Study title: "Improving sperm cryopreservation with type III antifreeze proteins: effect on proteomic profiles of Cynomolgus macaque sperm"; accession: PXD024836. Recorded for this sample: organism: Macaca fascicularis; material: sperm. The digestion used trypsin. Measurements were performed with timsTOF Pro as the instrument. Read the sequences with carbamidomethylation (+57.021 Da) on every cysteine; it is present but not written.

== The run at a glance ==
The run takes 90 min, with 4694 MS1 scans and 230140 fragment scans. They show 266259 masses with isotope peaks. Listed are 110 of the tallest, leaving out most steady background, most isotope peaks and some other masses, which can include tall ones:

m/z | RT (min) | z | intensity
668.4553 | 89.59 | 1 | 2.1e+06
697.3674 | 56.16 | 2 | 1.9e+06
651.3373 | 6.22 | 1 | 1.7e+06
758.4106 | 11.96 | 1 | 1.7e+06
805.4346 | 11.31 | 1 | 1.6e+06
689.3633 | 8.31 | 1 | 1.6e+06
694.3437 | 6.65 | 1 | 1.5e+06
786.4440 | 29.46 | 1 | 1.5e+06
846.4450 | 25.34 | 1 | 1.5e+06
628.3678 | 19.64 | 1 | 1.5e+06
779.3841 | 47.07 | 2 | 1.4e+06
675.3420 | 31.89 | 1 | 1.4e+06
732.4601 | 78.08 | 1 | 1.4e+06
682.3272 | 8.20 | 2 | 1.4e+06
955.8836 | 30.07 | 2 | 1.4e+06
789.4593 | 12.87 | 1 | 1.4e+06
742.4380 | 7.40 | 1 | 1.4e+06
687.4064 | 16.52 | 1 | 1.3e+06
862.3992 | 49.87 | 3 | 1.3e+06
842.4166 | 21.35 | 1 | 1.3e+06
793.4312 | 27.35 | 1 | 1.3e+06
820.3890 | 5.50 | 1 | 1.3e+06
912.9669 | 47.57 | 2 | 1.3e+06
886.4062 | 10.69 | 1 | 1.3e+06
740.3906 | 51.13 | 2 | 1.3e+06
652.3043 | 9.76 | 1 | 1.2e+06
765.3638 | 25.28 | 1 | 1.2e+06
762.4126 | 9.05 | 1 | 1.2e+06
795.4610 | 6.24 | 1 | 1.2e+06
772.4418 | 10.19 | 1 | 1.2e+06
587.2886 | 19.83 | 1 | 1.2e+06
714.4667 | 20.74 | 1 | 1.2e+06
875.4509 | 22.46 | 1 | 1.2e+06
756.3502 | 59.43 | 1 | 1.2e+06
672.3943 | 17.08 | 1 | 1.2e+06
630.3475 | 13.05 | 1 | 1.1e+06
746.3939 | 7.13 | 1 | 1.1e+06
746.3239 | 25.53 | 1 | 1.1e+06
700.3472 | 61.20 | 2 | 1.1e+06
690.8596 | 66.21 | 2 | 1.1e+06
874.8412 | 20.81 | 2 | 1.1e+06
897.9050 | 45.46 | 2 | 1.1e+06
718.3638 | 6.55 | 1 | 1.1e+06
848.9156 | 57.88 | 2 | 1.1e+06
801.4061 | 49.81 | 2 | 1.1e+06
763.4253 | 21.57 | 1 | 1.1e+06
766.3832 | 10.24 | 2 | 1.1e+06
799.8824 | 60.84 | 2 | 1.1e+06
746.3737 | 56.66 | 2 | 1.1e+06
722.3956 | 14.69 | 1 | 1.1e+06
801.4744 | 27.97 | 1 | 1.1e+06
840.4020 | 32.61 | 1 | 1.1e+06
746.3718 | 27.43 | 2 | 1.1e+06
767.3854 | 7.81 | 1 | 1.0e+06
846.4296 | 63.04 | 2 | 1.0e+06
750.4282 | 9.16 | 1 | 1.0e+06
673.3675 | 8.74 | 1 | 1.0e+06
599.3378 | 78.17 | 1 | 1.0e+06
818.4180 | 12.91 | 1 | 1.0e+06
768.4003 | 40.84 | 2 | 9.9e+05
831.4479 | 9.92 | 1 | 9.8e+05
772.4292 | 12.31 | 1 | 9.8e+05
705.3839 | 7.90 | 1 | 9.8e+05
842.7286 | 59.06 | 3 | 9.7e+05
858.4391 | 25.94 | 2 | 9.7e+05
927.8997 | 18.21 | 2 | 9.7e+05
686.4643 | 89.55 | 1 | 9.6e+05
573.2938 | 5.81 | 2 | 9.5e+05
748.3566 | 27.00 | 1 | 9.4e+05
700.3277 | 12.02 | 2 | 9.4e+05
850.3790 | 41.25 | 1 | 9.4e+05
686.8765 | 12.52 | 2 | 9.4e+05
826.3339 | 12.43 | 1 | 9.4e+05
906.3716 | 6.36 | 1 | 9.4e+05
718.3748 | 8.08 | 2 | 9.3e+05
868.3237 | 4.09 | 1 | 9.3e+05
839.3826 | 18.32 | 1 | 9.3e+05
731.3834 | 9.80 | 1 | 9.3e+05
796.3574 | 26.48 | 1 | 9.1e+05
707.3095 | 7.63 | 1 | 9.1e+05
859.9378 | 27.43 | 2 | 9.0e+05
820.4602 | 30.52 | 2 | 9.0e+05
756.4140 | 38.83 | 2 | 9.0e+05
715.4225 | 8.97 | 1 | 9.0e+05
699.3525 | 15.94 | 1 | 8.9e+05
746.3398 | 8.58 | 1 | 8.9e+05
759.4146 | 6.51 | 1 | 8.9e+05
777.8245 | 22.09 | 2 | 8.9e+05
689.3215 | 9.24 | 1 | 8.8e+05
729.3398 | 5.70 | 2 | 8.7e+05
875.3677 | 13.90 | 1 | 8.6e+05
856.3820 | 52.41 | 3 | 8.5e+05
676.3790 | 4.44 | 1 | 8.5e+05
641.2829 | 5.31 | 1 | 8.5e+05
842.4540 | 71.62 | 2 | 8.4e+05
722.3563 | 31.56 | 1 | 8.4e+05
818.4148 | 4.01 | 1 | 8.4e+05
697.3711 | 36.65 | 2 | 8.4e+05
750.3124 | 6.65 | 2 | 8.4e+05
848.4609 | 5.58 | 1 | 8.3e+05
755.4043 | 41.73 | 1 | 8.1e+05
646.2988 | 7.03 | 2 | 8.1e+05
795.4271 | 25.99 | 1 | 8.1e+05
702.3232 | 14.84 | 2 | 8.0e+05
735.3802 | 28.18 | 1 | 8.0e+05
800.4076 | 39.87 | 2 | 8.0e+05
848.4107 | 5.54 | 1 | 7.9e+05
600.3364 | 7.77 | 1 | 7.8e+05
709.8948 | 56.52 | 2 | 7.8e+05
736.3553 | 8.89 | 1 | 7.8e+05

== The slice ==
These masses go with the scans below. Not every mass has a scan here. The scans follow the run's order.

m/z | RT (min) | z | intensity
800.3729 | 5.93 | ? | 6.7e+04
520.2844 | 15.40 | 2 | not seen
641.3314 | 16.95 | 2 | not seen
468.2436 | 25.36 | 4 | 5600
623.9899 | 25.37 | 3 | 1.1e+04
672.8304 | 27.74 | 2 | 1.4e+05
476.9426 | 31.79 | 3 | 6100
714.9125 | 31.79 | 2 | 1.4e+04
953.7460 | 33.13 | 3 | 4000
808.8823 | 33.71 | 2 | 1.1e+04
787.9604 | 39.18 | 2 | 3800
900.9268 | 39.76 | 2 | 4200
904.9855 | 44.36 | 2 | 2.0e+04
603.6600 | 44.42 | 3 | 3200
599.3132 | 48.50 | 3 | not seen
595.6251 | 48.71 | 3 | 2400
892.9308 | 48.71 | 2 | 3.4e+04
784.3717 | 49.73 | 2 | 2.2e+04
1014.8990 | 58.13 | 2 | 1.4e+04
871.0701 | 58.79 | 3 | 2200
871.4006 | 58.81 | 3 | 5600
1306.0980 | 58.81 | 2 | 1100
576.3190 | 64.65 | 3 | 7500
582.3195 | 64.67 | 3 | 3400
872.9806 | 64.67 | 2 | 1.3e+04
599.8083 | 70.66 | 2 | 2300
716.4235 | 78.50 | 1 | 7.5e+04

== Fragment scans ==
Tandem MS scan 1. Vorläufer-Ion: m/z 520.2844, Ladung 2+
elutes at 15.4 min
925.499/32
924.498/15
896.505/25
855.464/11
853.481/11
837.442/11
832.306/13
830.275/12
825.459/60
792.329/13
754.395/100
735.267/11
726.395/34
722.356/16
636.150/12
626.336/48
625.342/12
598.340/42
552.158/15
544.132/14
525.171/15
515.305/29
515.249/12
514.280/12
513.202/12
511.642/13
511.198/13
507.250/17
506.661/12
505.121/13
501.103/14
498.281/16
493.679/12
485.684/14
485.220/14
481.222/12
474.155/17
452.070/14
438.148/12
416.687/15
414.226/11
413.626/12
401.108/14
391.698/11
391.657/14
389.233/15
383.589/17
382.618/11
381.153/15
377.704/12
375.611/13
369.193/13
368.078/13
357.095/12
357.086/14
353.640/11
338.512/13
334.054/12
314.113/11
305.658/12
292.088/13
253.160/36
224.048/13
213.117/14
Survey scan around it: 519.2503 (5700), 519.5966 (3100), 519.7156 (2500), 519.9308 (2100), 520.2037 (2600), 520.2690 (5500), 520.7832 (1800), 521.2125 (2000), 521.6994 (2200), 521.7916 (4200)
Interpreted peaks:
ion	m/z
y4	414.226
b4	498.281
b5 +Q	626.336
b6 +Q	754.395
b6++	377.704
b8 +VA	924.498
b2-NH3	253.160
b6-NH3++	369.193
a5	598.340
a8	896.505
Call: LRPMQQVAP (high)

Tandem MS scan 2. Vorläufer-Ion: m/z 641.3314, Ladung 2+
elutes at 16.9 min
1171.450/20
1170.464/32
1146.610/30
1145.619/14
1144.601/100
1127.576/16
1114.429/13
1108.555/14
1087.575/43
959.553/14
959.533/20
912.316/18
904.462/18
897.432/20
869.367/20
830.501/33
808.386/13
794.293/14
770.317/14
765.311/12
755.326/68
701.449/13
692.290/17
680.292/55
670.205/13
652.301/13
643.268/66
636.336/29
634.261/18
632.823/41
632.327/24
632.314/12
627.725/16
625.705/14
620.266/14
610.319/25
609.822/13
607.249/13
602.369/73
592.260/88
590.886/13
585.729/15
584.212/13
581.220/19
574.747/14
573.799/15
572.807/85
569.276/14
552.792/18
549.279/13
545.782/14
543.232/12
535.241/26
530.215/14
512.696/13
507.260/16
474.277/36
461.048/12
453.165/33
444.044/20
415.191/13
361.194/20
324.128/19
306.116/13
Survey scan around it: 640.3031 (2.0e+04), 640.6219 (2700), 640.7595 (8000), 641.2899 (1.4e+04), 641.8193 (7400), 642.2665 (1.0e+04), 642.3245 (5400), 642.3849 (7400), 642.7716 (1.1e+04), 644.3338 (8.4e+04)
Interpreted peaks:
ion	m/z
y2 +WR	361.194
y3 +I	474.277
y4 +K	602.369
y5 +V	701.449
y8 +EEQ	1087.575
y9 +G	1144.601
y9++	572.807
b3 +HGE	324.128
b4 +E	453.165
b5 +Q	581.220
b6 +V	680.292
b7 +K	808.386
y9-NH3	1127.576
b3-H2O	306.116
a6	652.301
prec-H2O++	632.327
prec-NH3++	632.823
Call: HGEEQVKIWR (very high)

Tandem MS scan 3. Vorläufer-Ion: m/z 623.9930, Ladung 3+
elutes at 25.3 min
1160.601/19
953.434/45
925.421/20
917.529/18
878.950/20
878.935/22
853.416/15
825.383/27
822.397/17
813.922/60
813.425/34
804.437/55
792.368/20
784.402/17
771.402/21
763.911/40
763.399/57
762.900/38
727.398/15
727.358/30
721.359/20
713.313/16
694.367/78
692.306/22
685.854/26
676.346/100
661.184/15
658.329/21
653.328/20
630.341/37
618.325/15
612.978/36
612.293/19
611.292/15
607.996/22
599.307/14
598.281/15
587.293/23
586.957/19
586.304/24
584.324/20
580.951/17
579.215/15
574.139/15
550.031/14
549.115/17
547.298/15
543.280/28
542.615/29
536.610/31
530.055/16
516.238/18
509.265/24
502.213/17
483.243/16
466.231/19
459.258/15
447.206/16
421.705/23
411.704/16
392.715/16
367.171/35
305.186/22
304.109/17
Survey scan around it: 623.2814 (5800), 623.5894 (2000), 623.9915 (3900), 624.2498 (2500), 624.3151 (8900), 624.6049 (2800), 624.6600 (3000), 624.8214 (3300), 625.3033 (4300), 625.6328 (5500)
Interpreted peaks:
ion	m/z
y3 +SAK	305.186
y5 +EI	547.298
y6 +E	676.346
y7 +K	804.437
y8 +L	917.529
y8++	459.258
y10 +DQ	1160.601
y11++ +V	630.341
y12++ +Q	694.367
y13++ +H	762.900
y14++ +T	813.425
y14+++	542.615
y15++ +M	878.950
b4	483.243
b5 +Q	611.292
b7 +VD	825.383
b8 +Q	953.434
y6-H2O	658.329
y12-NH3++	685.854
b11-H2O++	653.328
b15-H2O++	853.416
prec-NH3+++	618.325
internal THQ	367.171
y13++ isotope	763.399
y14++ isotope	813.922
Call: IMTHQVDQLKEEISAK (very high)

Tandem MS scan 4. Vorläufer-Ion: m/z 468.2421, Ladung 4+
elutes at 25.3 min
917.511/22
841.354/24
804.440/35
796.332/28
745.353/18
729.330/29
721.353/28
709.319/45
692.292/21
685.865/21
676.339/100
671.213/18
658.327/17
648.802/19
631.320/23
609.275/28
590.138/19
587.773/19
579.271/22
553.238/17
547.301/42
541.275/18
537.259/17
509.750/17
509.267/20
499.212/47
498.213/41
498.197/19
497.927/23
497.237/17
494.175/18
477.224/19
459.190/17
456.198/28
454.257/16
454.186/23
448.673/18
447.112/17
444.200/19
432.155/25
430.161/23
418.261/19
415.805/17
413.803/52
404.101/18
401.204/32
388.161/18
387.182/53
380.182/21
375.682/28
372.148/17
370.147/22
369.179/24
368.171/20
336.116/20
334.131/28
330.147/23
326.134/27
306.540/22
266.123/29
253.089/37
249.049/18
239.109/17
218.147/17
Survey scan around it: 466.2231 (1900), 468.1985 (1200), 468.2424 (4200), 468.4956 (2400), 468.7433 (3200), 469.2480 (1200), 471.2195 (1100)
The same neutral mass as scan 3, at another charge and at about the same time. The peaks in common include scan 3's y5, y6, y7 and y8.
Interpreted peaks:
ion	m/z
y2 +AK	218.147
y4 +IS	418.261
y5 +E	547.301
y6 +E	676.339
y7 +K	804.440
y8 +L	917.511
b8++	477.224
y6-H2O	658.327
Call: IMTHQVDQLKEEISAK (high)

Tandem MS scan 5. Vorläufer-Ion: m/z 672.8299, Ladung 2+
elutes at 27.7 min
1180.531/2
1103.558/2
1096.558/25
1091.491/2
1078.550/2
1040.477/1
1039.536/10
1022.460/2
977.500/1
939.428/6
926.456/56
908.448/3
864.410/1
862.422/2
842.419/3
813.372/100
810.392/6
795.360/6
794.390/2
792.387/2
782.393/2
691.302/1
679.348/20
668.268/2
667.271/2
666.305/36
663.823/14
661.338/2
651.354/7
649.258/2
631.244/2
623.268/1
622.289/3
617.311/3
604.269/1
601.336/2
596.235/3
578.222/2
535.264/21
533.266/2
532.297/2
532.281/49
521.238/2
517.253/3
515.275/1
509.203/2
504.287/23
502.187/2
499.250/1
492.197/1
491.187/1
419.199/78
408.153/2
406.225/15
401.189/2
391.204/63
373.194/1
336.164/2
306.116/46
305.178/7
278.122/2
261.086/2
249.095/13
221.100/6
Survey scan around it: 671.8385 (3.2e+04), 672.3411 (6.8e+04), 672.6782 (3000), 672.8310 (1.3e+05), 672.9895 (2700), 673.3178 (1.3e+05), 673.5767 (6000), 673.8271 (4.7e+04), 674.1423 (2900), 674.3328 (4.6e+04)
Interpreted peaks:
ion	m/z
y3 +SAK	305.178
y4 +T	406.225
y5 +E	535.264
y6 +M	666.305
y7 +F	813.372
y8 +I	926.456
y9 +L	1039.536
y10 +G	1096.558
y11++ +H	617.311
b2 +[Glu->pyro-Glu]-EH	249.095
b3 +G	306.116
b4 +L	419.199
b5 +I	532.281
b6 +F	679.348
b7 +M	810.392
b8 +E	939.428
b9 +T	1040.477
y5-H2O	517.253
y7-H2O	795.360
y8-H2O	908.448
y10-H2O	1078.550
b4-H2O	401.189
b6-H2O	661.338
b9-H2O	1022.460
b11-H2O	1180.531
a2	221.100
a3	278.122
a4	391.204
a5	504.287
a6	651.354
a7	782.393
prec-H2O++	663.823
internal ME	261.086
internal FME	408.153
internal FMET	509.203
internal IFME	521.238
Call: [Glu->pyro-Glu]-EHGLIFMETSAK (high)

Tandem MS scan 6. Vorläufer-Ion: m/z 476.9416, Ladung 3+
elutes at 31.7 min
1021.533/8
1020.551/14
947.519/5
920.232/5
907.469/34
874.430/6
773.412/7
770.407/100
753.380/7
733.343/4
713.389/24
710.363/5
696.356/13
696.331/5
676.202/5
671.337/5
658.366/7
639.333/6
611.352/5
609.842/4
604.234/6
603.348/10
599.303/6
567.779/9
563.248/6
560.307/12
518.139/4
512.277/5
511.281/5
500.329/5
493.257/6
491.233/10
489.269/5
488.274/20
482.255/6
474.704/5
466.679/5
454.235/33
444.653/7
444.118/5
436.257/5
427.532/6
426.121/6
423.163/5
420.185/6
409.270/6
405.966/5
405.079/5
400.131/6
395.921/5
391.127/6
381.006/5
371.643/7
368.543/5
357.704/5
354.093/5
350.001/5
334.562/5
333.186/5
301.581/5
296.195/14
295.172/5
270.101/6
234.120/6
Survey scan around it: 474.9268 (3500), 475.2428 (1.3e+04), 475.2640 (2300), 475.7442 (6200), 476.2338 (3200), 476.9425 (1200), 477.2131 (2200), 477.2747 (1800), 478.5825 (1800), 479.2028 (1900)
Interpreted peaks:
ion	m/z
y4	488.274
y6 +PQ	713.389
y7 +G	770.407
y8 +H	907.469
y8++	454.235
y9 +L	1020.551
y10++ +V	560.307
y11++ +V	609.842
y12++ +P	658.366
b4	409.270
y5-NH3	599.303
y6-NH3	696.356
y7-NH3	753.380
internal PVV	296.195
Call: LPVVLHGPQALER (very high)

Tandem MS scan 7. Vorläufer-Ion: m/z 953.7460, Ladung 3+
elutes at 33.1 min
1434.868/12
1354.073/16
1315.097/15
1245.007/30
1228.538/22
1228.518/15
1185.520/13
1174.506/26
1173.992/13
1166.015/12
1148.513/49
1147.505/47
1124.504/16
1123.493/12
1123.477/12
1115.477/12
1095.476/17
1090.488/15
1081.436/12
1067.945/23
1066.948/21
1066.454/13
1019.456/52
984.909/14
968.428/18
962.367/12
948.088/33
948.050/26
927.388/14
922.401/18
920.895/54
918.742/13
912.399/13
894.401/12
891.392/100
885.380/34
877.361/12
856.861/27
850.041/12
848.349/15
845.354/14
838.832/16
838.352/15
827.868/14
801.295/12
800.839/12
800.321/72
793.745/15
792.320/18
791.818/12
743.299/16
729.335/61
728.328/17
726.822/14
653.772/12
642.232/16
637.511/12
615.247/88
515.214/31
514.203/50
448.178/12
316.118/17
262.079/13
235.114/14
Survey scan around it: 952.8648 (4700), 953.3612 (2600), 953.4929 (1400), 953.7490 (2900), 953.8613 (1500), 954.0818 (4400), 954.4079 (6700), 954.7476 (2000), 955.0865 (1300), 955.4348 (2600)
Interpreted peaks:
ion	m/z
y4	514.203
y5 +T	615.247
y6 +I	728.328
y7 +Y	891.392
y8 +Q	1019.456
y9 +A	1090.488
y10 +G	1147.505
b9	927.388
b15++	800.321
b16++ +L	856.861
b17++ +G	885.380
b18++ +A	920.895
b19++ +Q	984.909
b20++ +Y	1066.454
y2-H2O	235.114
y15-H2O++	845.354
b16-NH3++	848.349
b23-NH3++	1245.007
b20++ isotope	1066.948
y10 isotope	1148.513
Call: MTTASSPHNPQCTADLGAQYITCTPH (high)

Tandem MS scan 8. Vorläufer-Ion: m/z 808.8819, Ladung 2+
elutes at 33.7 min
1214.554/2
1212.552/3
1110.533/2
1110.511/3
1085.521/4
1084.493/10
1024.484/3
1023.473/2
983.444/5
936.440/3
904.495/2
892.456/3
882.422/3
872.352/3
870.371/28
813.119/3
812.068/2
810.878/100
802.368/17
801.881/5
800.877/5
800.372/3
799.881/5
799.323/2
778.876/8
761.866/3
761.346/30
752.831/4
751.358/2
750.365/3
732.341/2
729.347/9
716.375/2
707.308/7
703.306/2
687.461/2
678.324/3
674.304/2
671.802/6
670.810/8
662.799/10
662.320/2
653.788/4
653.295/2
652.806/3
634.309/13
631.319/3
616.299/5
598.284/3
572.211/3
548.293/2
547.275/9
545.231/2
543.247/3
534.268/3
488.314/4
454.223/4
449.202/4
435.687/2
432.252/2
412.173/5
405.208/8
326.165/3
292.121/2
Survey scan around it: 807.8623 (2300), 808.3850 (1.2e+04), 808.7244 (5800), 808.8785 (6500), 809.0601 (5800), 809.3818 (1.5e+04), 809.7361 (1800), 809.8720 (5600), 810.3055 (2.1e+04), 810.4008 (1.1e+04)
Interpreted peaks:
ion	m/z
y4	432.252
y5 +D	547.275
y6 +C	707.308
y7 +Y	870.371
y7++	435.687
y8 +I	983.444
y9 +T	1084.493
y10 +Q	1212.552
y11++ +Q	670.810
b3 +LYQ	405.208
b5 +QT	634.309
b5-H2O	616.299
b7-H2O	892.456
prec-H2O++	799.881
prec-NH3++	800.372
prec-NH3++ isotope	800.877
Call: LYQQTIYCDISGR (very high)

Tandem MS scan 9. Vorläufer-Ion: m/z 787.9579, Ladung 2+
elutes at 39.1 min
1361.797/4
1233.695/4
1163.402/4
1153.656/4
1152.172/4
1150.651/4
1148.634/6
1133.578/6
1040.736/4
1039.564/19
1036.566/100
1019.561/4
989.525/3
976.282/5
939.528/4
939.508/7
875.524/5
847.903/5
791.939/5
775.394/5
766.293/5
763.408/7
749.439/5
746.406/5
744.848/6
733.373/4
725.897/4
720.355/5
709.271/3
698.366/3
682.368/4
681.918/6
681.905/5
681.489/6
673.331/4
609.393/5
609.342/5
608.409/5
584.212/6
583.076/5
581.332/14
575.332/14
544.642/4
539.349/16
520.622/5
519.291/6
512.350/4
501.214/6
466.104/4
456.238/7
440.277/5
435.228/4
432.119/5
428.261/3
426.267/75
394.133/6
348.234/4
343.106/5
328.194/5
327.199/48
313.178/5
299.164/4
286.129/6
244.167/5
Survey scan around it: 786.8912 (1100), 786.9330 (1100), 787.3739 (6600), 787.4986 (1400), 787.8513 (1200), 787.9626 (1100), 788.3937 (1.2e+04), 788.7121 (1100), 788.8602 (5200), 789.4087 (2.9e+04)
Interpreted peaks:
ion	m/z
y5	581.332
y9	939.528
y10 +P	1036.566
y11++ +I	575.332
y13 +IV	1361.797
b3 +NVI	327.199
b4 +V	426.267
b5 +I	539.349
b9-H2O	875.524
internal PSHI	435.228
internal PGSIT	456.238
Call: NVIVIPGSITPSHIK (high)

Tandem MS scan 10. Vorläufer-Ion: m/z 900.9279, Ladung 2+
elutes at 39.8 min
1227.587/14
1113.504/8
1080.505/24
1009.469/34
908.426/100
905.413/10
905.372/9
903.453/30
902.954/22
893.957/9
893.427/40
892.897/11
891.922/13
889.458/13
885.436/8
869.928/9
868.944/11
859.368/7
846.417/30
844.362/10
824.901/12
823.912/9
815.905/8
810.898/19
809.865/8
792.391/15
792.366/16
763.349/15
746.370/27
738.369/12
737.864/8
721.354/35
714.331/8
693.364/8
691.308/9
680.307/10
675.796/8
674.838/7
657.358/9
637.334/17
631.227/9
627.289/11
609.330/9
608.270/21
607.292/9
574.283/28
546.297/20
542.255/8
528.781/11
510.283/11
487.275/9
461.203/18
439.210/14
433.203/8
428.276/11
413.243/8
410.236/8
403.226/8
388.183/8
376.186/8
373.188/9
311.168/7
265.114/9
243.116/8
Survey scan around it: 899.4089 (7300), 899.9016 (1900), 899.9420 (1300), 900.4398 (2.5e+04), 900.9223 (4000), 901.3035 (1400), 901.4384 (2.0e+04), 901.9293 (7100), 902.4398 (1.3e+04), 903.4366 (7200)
Interpreted peaks:
ion	m/z
y3 +YEK	439.210
y5 +ST	627.289
y6 +S	714.331
y8 +PP	908.426
y9 +T	1009.469
y10 +A	1080.505
y11 +F	1227.587
b4	461.203
b5 +L	574.283
b6 +F	721.354
b7 +A	792.391
b8 +T	893.427
b5-CH4SO	510.283
a4	433.203
prec-H2O++	891.922
Call: IAEM[Oxidation]LFATPPSSTYEK (very high)

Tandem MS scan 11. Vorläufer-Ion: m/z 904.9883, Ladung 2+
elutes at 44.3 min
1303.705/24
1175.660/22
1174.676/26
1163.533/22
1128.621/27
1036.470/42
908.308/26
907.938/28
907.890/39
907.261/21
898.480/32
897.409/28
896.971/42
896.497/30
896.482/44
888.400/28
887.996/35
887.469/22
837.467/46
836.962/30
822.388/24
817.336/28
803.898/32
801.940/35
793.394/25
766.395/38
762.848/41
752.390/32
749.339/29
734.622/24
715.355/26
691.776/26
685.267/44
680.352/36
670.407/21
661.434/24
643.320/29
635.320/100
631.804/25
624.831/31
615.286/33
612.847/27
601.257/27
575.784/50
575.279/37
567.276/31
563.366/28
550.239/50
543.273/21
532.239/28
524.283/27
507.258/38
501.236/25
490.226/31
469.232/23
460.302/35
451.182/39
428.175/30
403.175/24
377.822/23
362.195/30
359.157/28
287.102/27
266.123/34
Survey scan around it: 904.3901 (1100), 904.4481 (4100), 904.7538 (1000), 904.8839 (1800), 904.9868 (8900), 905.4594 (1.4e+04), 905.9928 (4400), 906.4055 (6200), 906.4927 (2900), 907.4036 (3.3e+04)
Interpreted peaks:
ion	m/z
y4	460.302
y11	1174.676
b2 +HQ	266.123
b4 +IQ	507.258
b5 +Q	635.320
b7 +AS	793.394
b9 +EN	1036.470
b10++ +I	575.279
b11++ +V	624.831
b14-H2O++	766.395
prec-NH3++	896.482
b10++ isotope	575.784
Call: HQIQQASENIVTSILK (high)

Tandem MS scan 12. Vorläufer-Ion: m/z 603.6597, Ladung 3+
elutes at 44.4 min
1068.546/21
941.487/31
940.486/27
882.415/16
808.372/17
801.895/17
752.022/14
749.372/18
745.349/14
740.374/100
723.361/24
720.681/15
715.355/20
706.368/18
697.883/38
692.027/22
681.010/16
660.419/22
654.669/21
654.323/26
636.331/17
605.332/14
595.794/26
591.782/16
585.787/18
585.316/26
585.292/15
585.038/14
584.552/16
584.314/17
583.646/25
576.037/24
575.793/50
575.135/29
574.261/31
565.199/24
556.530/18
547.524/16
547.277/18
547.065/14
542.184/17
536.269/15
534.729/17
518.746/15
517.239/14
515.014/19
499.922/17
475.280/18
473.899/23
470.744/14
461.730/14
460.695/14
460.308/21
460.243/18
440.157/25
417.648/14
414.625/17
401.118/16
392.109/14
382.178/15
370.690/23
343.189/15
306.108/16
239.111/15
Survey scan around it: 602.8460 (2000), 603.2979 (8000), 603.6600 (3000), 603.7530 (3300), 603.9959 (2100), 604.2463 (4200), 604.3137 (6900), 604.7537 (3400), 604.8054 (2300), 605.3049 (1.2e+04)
Interpreted peaks:
ion	m/z
y4	460.308
y6 +VT	660.419
b6	706.368
b8++ +SE	461.730
b9++ +N	518.746
Call: HQIQQASENIVTSILK (high)

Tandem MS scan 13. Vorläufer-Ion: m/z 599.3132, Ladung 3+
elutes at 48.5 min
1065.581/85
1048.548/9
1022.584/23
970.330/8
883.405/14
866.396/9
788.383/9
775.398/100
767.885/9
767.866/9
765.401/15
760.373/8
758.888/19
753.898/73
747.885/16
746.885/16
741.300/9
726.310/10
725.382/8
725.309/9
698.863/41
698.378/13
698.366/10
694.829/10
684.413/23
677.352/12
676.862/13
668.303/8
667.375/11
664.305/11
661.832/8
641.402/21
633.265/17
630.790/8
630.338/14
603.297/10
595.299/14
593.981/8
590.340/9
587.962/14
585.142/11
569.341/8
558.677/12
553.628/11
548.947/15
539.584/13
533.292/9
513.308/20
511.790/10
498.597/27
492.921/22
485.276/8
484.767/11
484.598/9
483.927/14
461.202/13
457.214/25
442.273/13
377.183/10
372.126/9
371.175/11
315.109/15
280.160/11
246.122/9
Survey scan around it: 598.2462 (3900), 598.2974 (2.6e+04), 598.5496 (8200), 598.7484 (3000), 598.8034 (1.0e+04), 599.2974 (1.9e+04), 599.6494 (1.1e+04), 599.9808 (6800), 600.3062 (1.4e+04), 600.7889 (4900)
Interpreted peaks:
ion	m/z
y4	442.273
y5 +A	513.308
y6 +K[Carbamyl]	684.413
y8++ +HF	484.767
y9 +P	1065.581
y9++	533.292
y12++ +GCL	698.366
y13++ +P	746.885
y14++ +G	775.398
y6-NH3	667.375
y9-NH3	1048.548
internal PGC	315.109
Call: FVGPGCLPHFK[Carbamyl]AGLPR (high)

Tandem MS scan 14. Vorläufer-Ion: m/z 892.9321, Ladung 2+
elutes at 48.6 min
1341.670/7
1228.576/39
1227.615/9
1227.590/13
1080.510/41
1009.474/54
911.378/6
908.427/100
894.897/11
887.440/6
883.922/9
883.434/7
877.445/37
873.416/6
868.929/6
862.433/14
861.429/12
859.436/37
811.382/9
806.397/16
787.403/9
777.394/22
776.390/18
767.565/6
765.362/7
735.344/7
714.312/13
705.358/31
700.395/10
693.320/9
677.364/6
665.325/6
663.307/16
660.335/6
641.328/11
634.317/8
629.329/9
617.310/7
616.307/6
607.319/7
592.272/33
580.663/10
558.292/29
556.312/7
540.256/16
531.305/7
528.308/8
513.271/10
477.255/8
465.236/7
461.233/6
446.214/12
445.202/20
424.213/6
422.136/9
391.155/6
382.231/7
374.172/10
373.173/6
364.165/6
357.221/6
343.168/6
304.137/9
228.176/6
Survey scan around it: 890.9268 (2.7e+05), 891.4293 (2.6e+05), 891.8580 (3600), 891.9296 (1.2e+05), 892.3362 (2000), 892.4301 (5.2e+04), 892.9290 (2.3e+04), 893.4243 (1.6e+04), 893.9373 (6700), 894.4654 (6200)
Against scan 10, this peptide measures about 15.99 Da lighter. Recurring here: scan 10's y8, y9, y10 and y11. Shifted by that mass: that scan's b4 to 445.202, b5 to 558.292, b6 to 705.358, b7 to 776.390, b8 to 877.445.
Interpreted peaks:
ion	m/z
y4	540.256
y6 +SS	714.312
y7 +P	811.382
y8 +P	908.427
y9 +T	1009.474
y10 +A	1080.510
y11 +F	1227.590
b4	445.202
b5 +L	558.292
b6 +F	705.358
b7 +A	776.390
b8 +T	877.445
y8-NH3++	446.214
b8-H2O	859.436
b12-H2O	1227.615
a6	677.364
prec-H2O++	883.922
internal EML	374.172
Call: IAEMLFATPPSSTYEK (high)

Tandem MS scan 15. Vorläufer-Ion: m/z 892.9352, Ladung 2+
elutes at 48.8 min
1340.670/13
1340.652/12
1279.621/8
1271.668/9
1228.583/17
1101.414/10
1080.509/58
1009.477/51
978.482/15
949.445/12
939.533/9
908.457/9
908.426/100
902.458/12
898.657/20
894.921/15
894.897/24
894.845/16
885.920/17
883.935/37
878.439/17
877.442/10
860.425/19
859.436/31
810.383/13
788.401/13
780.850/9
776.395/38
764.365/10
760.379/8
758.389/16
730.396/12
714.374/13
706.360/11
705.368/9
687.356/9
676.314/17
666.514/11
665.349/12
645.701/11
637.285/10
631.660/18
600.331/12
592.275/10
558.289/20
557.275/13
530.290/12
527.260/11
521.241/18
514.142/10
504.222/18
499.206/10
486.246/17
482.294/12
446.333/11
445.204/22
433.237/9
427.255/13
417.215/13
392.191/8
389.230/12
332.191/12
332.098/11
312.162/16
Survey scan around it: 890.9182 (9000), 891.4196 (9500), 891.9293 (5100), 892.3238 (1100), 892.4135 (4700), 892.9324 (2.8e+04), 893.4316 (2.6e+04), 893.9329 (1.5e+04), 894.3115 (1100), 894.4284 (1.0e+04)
The same precursor as scan 14 and at about the same time. Shared peaks include that scan's b4, b5, b6, b7, b8, y8, y9 and y10.
Interpreted peaks:
ion	m/z
y8	908.426
y9 +T	1009.477
y10 +A	1080.509
y12 +LF	1340.670
b4	445.204
b5 +L	558.289
b6 +F	705.368
b7 +A	776.395
b8 +T	877.442
b6-H2O	687.356
b7-H2O	758.389
b8-H2O	859.436
a4	417.215
prec-H2O++	883.935
internal EMLF	521.241
Call: IAEMLFATPPSSTYEK (high)

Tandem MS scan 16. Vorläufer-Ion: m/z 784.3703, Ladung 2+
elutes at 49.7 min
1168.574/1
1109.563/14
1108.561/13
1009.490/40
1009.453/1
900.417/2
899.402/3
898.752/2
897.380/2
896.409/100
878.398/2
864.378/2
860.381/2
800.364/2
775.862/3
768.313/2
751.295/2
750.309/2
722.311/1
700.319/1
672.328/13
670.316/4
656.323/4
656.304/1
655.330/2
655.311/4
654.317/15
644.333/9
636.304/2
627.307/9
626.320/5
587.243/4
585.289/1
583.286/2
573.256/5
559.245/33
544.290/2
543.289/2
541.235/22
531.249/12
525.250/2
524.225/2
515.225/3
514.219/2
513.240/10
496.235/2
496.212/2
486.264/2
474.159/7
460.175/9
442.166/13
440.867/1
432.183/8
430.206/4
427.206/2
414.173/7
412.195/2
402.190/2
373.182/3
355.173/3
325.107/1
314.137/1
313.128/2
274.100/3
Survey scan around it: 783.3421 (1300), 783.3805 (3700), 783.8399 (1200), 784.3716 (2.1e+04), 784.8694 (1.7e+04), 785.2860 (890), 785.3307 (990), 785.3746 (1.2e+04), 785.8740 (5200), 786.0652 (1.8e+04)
Interpreted peaks:
ion	m/z
y4	583.286
y5 +S	670.316
y7 +PE	896.409
y8 +I	1009.490
y9 +V	1108.561
b3 +EGS	274.100
b4 +W	460.175
b5 +V	559.245
b6 +I	672.328
y7-H2O	878.398
b4-H2O	442.166
b5-H2O	541.235
b6-H2O	654.317
a4	432.183
a5	531.249
a6	644.333
prec-NH3++	775.862
internal SWV-H2O	355.173
internal SWV	373.182
internal GSWV	430.206
internal PESC	474.159
internal SWVI	486.264
internal PESCL	587.243
internal PESCLY	750.309
y9 isotope	1109.563
Call: EGSWVIPESCLYK (very high)

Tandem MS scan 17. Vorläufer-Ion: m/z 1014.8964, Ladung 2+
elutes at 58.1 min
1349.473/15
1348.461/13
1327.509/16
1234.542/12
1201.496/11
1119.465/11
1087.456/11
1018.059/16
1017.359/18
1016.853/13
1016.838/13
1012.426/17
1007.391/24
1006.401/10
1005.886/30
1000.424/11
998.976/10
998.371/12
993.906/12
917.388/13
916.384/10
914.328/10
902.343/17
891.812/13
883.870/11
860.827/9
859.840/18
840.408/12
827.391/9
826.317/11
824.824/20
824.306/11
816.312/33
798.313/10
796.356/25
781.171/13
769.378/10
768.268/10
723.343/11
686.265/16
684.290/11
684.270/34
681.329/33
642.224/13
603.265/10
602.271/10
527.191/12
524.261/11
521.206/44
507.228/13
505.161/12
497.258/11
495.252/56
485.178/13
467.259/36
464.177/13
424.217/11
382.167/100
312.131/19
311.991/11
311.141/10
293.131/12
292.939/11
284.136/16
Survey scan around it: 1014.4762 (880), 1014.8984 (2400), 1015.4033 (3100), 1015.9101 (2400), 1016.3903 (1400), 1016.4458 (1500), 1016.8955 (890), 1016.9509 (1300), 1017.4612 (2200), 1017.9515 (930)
Interpreted peaks:
ion	m/z
y4	521.206
y5 +Y	684.270
y7 +SM	902.343
y8 +D	1017.359
y11 +DDT	1348.461
y13++ +IW	824.306
y14++ +A	859.840
b3 +FYA	382.167
b4 +I	495.252
b5 +W	681.329
b6 +D	796.356
b8 +DT	1012.426
b11-H2O	1327.509
a4	467.259
prec-H2O++	1005.886
y11 isotope	1349.473
Call: FYAIWDDTDSMYGECR (very high)

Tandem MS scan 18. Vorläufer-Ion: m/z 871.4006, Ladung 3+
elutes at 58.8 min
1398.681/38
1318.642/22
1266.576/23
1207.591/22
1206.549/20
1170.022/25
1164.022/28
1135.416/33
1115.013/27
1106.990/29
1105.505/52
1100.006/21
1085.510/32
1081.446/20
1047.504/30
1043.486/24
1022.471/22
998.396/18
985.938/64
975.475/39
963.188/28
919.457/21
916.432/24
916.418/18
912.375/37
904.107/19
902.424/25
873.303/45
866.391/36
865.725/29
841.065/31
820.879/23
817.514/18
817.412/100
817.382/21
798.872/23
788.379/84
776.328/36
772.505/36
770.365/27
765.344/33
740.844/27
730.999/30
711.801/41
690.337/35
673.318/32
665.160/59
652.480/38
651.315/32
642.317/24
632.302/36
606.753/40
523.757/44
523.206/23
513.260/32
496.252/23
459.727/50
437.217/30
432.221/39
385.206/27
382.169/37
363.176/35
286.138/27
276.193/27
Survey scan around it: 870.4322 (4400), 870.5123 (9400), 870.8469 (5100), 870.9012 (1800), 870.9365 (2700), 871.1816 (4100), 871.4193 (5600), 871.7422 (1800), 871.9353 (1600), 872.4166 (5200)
Interpreted peaks:
ion	m/z
y6	690.337
y8 +TQ	919.457
y9 +Q	1047.504
y13++	740.844
y21++	1164.022
b3 +DGL	286.138
b4 +V	385.206
b6 +GA	513.260
b8 +QF	788.379
b13	1318.642
y6-NH3	673.318
y8-NH3	902.424
y20-H2O++	1105.505
b8-H2O	770.365
b10-H2O	1043.486
prec-NH3+++	865.725
Call: DGLVGAQFWSASVSCQTQDQ[Deamidated]TAVR (very low); or DGLVGAQFWSASVSCQTQDQTAVR isolated at M+1 (very low); or DGLVGAQFWSASVSCQTQDQTAVR[Deamidated] (very low)

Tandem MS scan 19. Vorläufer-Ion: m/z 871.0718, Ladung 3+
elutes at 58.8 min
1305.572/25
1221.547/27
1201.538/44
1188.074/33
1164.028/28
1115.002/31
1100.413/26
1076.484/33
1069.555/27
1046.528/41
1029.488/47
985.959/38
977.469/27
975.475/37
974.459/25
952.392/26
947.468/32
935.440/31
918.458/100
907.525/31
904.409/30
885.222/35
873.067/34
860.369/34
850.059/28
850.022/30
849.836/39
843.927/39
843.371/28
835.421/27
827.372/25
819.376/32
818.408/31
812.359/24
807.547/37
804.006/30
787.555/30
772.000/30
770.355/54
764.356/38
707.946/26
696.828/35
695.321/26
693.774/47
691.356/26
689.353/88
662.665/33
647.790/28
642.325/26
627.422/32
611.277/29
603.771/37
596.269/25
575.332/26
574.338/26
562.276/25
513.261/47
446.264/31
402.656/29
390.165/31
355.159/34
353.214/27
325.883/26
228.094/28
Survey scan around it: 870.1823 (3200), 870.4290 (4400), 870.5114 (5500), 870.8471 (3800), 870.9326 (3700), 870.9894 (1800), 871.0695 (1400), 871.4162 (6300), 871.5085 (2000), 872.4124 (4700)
Interpreted peaks:
ion	m/z
y4	446.264
y5 +Q	574.338
y6 +D	689.353
y8 +TQ	918.458
y9 +Q	1046.528
y10++ +C	603.771
y12++ +VS	696.828
y15++ +SAS	819.376
y17++ +FW	985.959
b6	513.261
b9 +QFW	974.459
y9-NH3	1029.488
y19-H2O++	1076.484
b12-H2O	1201.538
Call: DGLVGAQFWSASVSCQTQDQTAVR (high)

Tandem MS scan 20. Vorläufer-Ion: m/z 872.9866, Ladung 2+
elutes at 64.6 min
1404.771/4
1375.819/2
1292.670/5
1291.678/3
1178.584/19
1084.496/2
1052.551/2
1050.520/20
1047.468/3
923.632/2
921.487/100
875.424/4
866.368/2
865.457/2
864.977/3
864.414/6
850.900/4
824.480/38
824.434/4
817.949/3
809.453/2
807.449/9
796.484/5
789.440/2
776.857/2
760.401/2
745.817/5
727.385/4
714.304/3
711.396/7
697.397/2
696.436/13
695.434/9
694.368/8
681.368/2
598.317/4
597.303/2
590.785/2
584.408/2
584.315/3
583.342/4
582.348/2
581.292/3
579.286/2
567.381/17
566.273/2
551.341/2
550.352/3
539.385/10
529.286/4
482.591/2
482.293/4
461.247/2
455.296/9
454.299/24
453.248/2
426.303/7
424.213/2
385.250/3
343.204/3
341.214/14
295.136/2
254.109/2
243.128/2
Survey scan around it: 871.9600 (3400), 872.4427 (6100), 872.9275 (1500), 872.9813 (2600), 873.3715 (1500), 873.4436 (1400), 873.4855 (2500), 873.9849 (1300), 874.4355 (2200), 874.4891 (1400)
Interpreted peaks:
ion	m/z
y3 +APR	343.204
y4 +W	529.286
y6 +PT	727.385
y7 +P	824.434
y8 +P	921.487
y8++	461.247
y9 +E	1050.520
y10 +Q	1178.584
y11 +L	1291.678
y12 +L	1404.771
b3 +LIN	341.214
b4 +L	454.299
b5 +L	567.381
b6 +Q	695.434
b7 +E	824.480
y10-NH3++	581.292
y12-NH3++	694.368
b5-NH3	550.352
b7-NH3	807.449
a4	426.303
a5	539.385
a7	796.484
internal PPPTW	579.286
Call: LINLLQEPPPTWAPR (very high)

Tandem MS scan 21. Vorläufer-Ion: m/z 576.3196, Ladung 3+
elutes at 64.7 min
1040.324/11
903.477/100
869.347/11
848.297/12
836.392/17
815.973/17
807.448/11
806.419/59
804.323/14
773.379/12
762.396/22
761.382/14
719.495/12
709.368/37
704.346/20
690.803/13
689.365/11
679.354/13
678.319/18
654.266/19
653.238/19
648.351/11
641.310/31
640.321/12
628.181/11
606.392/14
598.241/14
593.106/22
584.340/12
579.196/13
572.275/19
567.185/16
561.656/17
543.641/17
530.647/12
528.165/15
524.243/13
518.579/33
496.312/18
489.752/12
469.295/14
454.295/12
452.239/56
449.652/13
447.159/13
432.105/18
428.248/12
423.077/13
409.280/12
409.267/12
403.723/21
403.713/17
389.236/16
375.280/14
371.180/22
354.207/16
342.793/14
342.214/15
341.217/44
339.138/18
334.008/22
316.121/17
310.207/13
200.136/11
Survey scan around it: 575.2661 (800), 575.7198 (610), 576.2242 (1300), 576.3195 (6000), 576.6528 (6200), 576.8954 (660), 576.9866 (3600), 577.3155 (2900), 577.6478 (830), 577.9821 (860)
Interpreted peaks:
ion	m/z
y6	709.368
y7 +P	806.419
y7++	403.723
y8 +P	903.477
y8++	452.239
y14++	807.448
b3 +LIN	341.217
b4 +L	454.295
y10-NH3++	572.275
Call: LINLLQEPPPT[Dehydrated]WAPR (very low)

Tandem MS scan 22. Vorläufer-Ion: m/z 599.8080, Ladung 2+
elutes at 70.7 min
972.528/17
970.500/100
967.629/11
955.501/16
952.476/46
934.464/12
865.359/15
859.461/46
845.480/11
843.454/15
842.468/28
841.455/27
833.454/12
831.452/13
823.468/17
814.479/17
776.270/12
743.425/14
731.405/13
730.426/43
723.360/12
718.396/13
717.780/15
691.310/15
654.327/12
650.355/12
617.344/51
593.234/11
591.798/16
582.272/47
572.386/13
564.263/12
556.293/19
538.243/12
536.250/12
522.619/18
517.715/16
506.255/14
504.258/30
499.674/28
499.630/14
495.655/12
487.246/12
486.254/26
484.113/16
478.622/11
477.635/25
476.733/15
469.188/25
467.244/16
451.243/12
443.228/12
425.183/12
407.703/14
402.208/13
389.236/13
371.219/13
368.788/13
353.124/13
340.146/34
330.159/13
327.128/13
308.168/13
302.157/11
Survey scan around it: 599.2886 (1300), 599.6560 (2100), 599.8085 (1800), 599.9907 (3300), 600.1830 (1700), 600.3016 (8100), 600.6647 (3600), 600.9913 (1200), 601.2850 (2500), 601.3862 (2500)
Interpreted peaks:
ion	m/z
y3 +ELK	389.236
y4 +D	504.258
y5 +I	617.344
y6 +I	730.426
y7 +E	859.461
y8 +E[Dehydrated]	970.500
b3 +DIE[Dehydrated]	340.146
b4 +E	469.188
b5 +I	582.272
y4-H2O	486.254
y7-H2O	841.455
b5-H2O	564.263
internal IE[Dehydrated]EI	467.244
Call: DIE[Dehydrated]EIIDELK (high)

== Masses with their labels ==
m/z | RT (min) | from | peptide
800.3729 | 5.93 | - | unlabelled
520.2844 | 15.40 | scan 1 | LRPMQQVAP
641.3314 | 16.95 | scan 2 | HGEEQVKIWR
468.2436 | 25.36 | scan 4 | IMTHQVDQLKEEISAK
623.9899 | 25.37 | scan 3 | IMTHQVDQLKEEISAK
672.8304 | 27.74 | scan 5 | [Glu->pyro-Glu]-EHGLIFMETSAK
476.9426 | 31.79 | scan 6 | LPVVLHGPQALER
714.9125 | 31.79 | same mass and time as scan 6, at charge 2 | LPVVLHGPQALER
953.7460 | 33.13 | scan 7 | MTTASSPHNPQCTADLGAQYITCTPH
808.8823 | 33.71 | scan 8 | LYQQTIYCDISGR
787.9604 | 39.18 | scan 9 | NVIVIPGSITPSHIK
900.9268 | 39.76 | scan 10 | IAEM[Oxidation]LFATPPSSTYEK
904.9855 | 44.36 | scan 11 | HQIQQASENIVTSILK
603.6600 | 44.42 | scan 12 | HQIQQASENIVTSILK
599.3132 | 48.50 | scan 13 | FVGPGCLPHFK[Carbamyl]AGLPR
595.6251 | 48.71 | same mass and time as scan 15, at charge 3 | IAEMLFATPPSSTYEK
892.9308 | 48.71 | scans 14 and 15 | IAEMLFATPPSSTYEK
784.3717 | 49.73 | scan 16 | EGSWVIPESCLYK
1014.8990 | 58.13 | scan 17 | FYAIWDDTDSMYGECR
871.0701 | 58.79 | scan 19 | DGLVGAQFWSASVSCQTQDQTAVR
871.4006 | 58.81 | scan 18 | DGLVGAQFWSASVSCQTQDQ[Deamidated]TAVR (only a guess)
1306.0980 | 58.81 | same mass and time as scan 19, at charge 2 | DGLVGAQFWSASVSCQTQDQTAVR
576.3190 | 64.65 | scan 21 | LINLLQEPPPT[Dehydrated]WAPR (only a guess)
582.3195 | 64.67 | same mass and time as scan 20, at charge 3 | LINLLQEPPPTWAPR
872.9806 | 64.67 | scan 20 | LINLLQEPPPTWAPR
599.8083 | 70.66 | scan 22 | DIE[Dehydrated]EIIDELK
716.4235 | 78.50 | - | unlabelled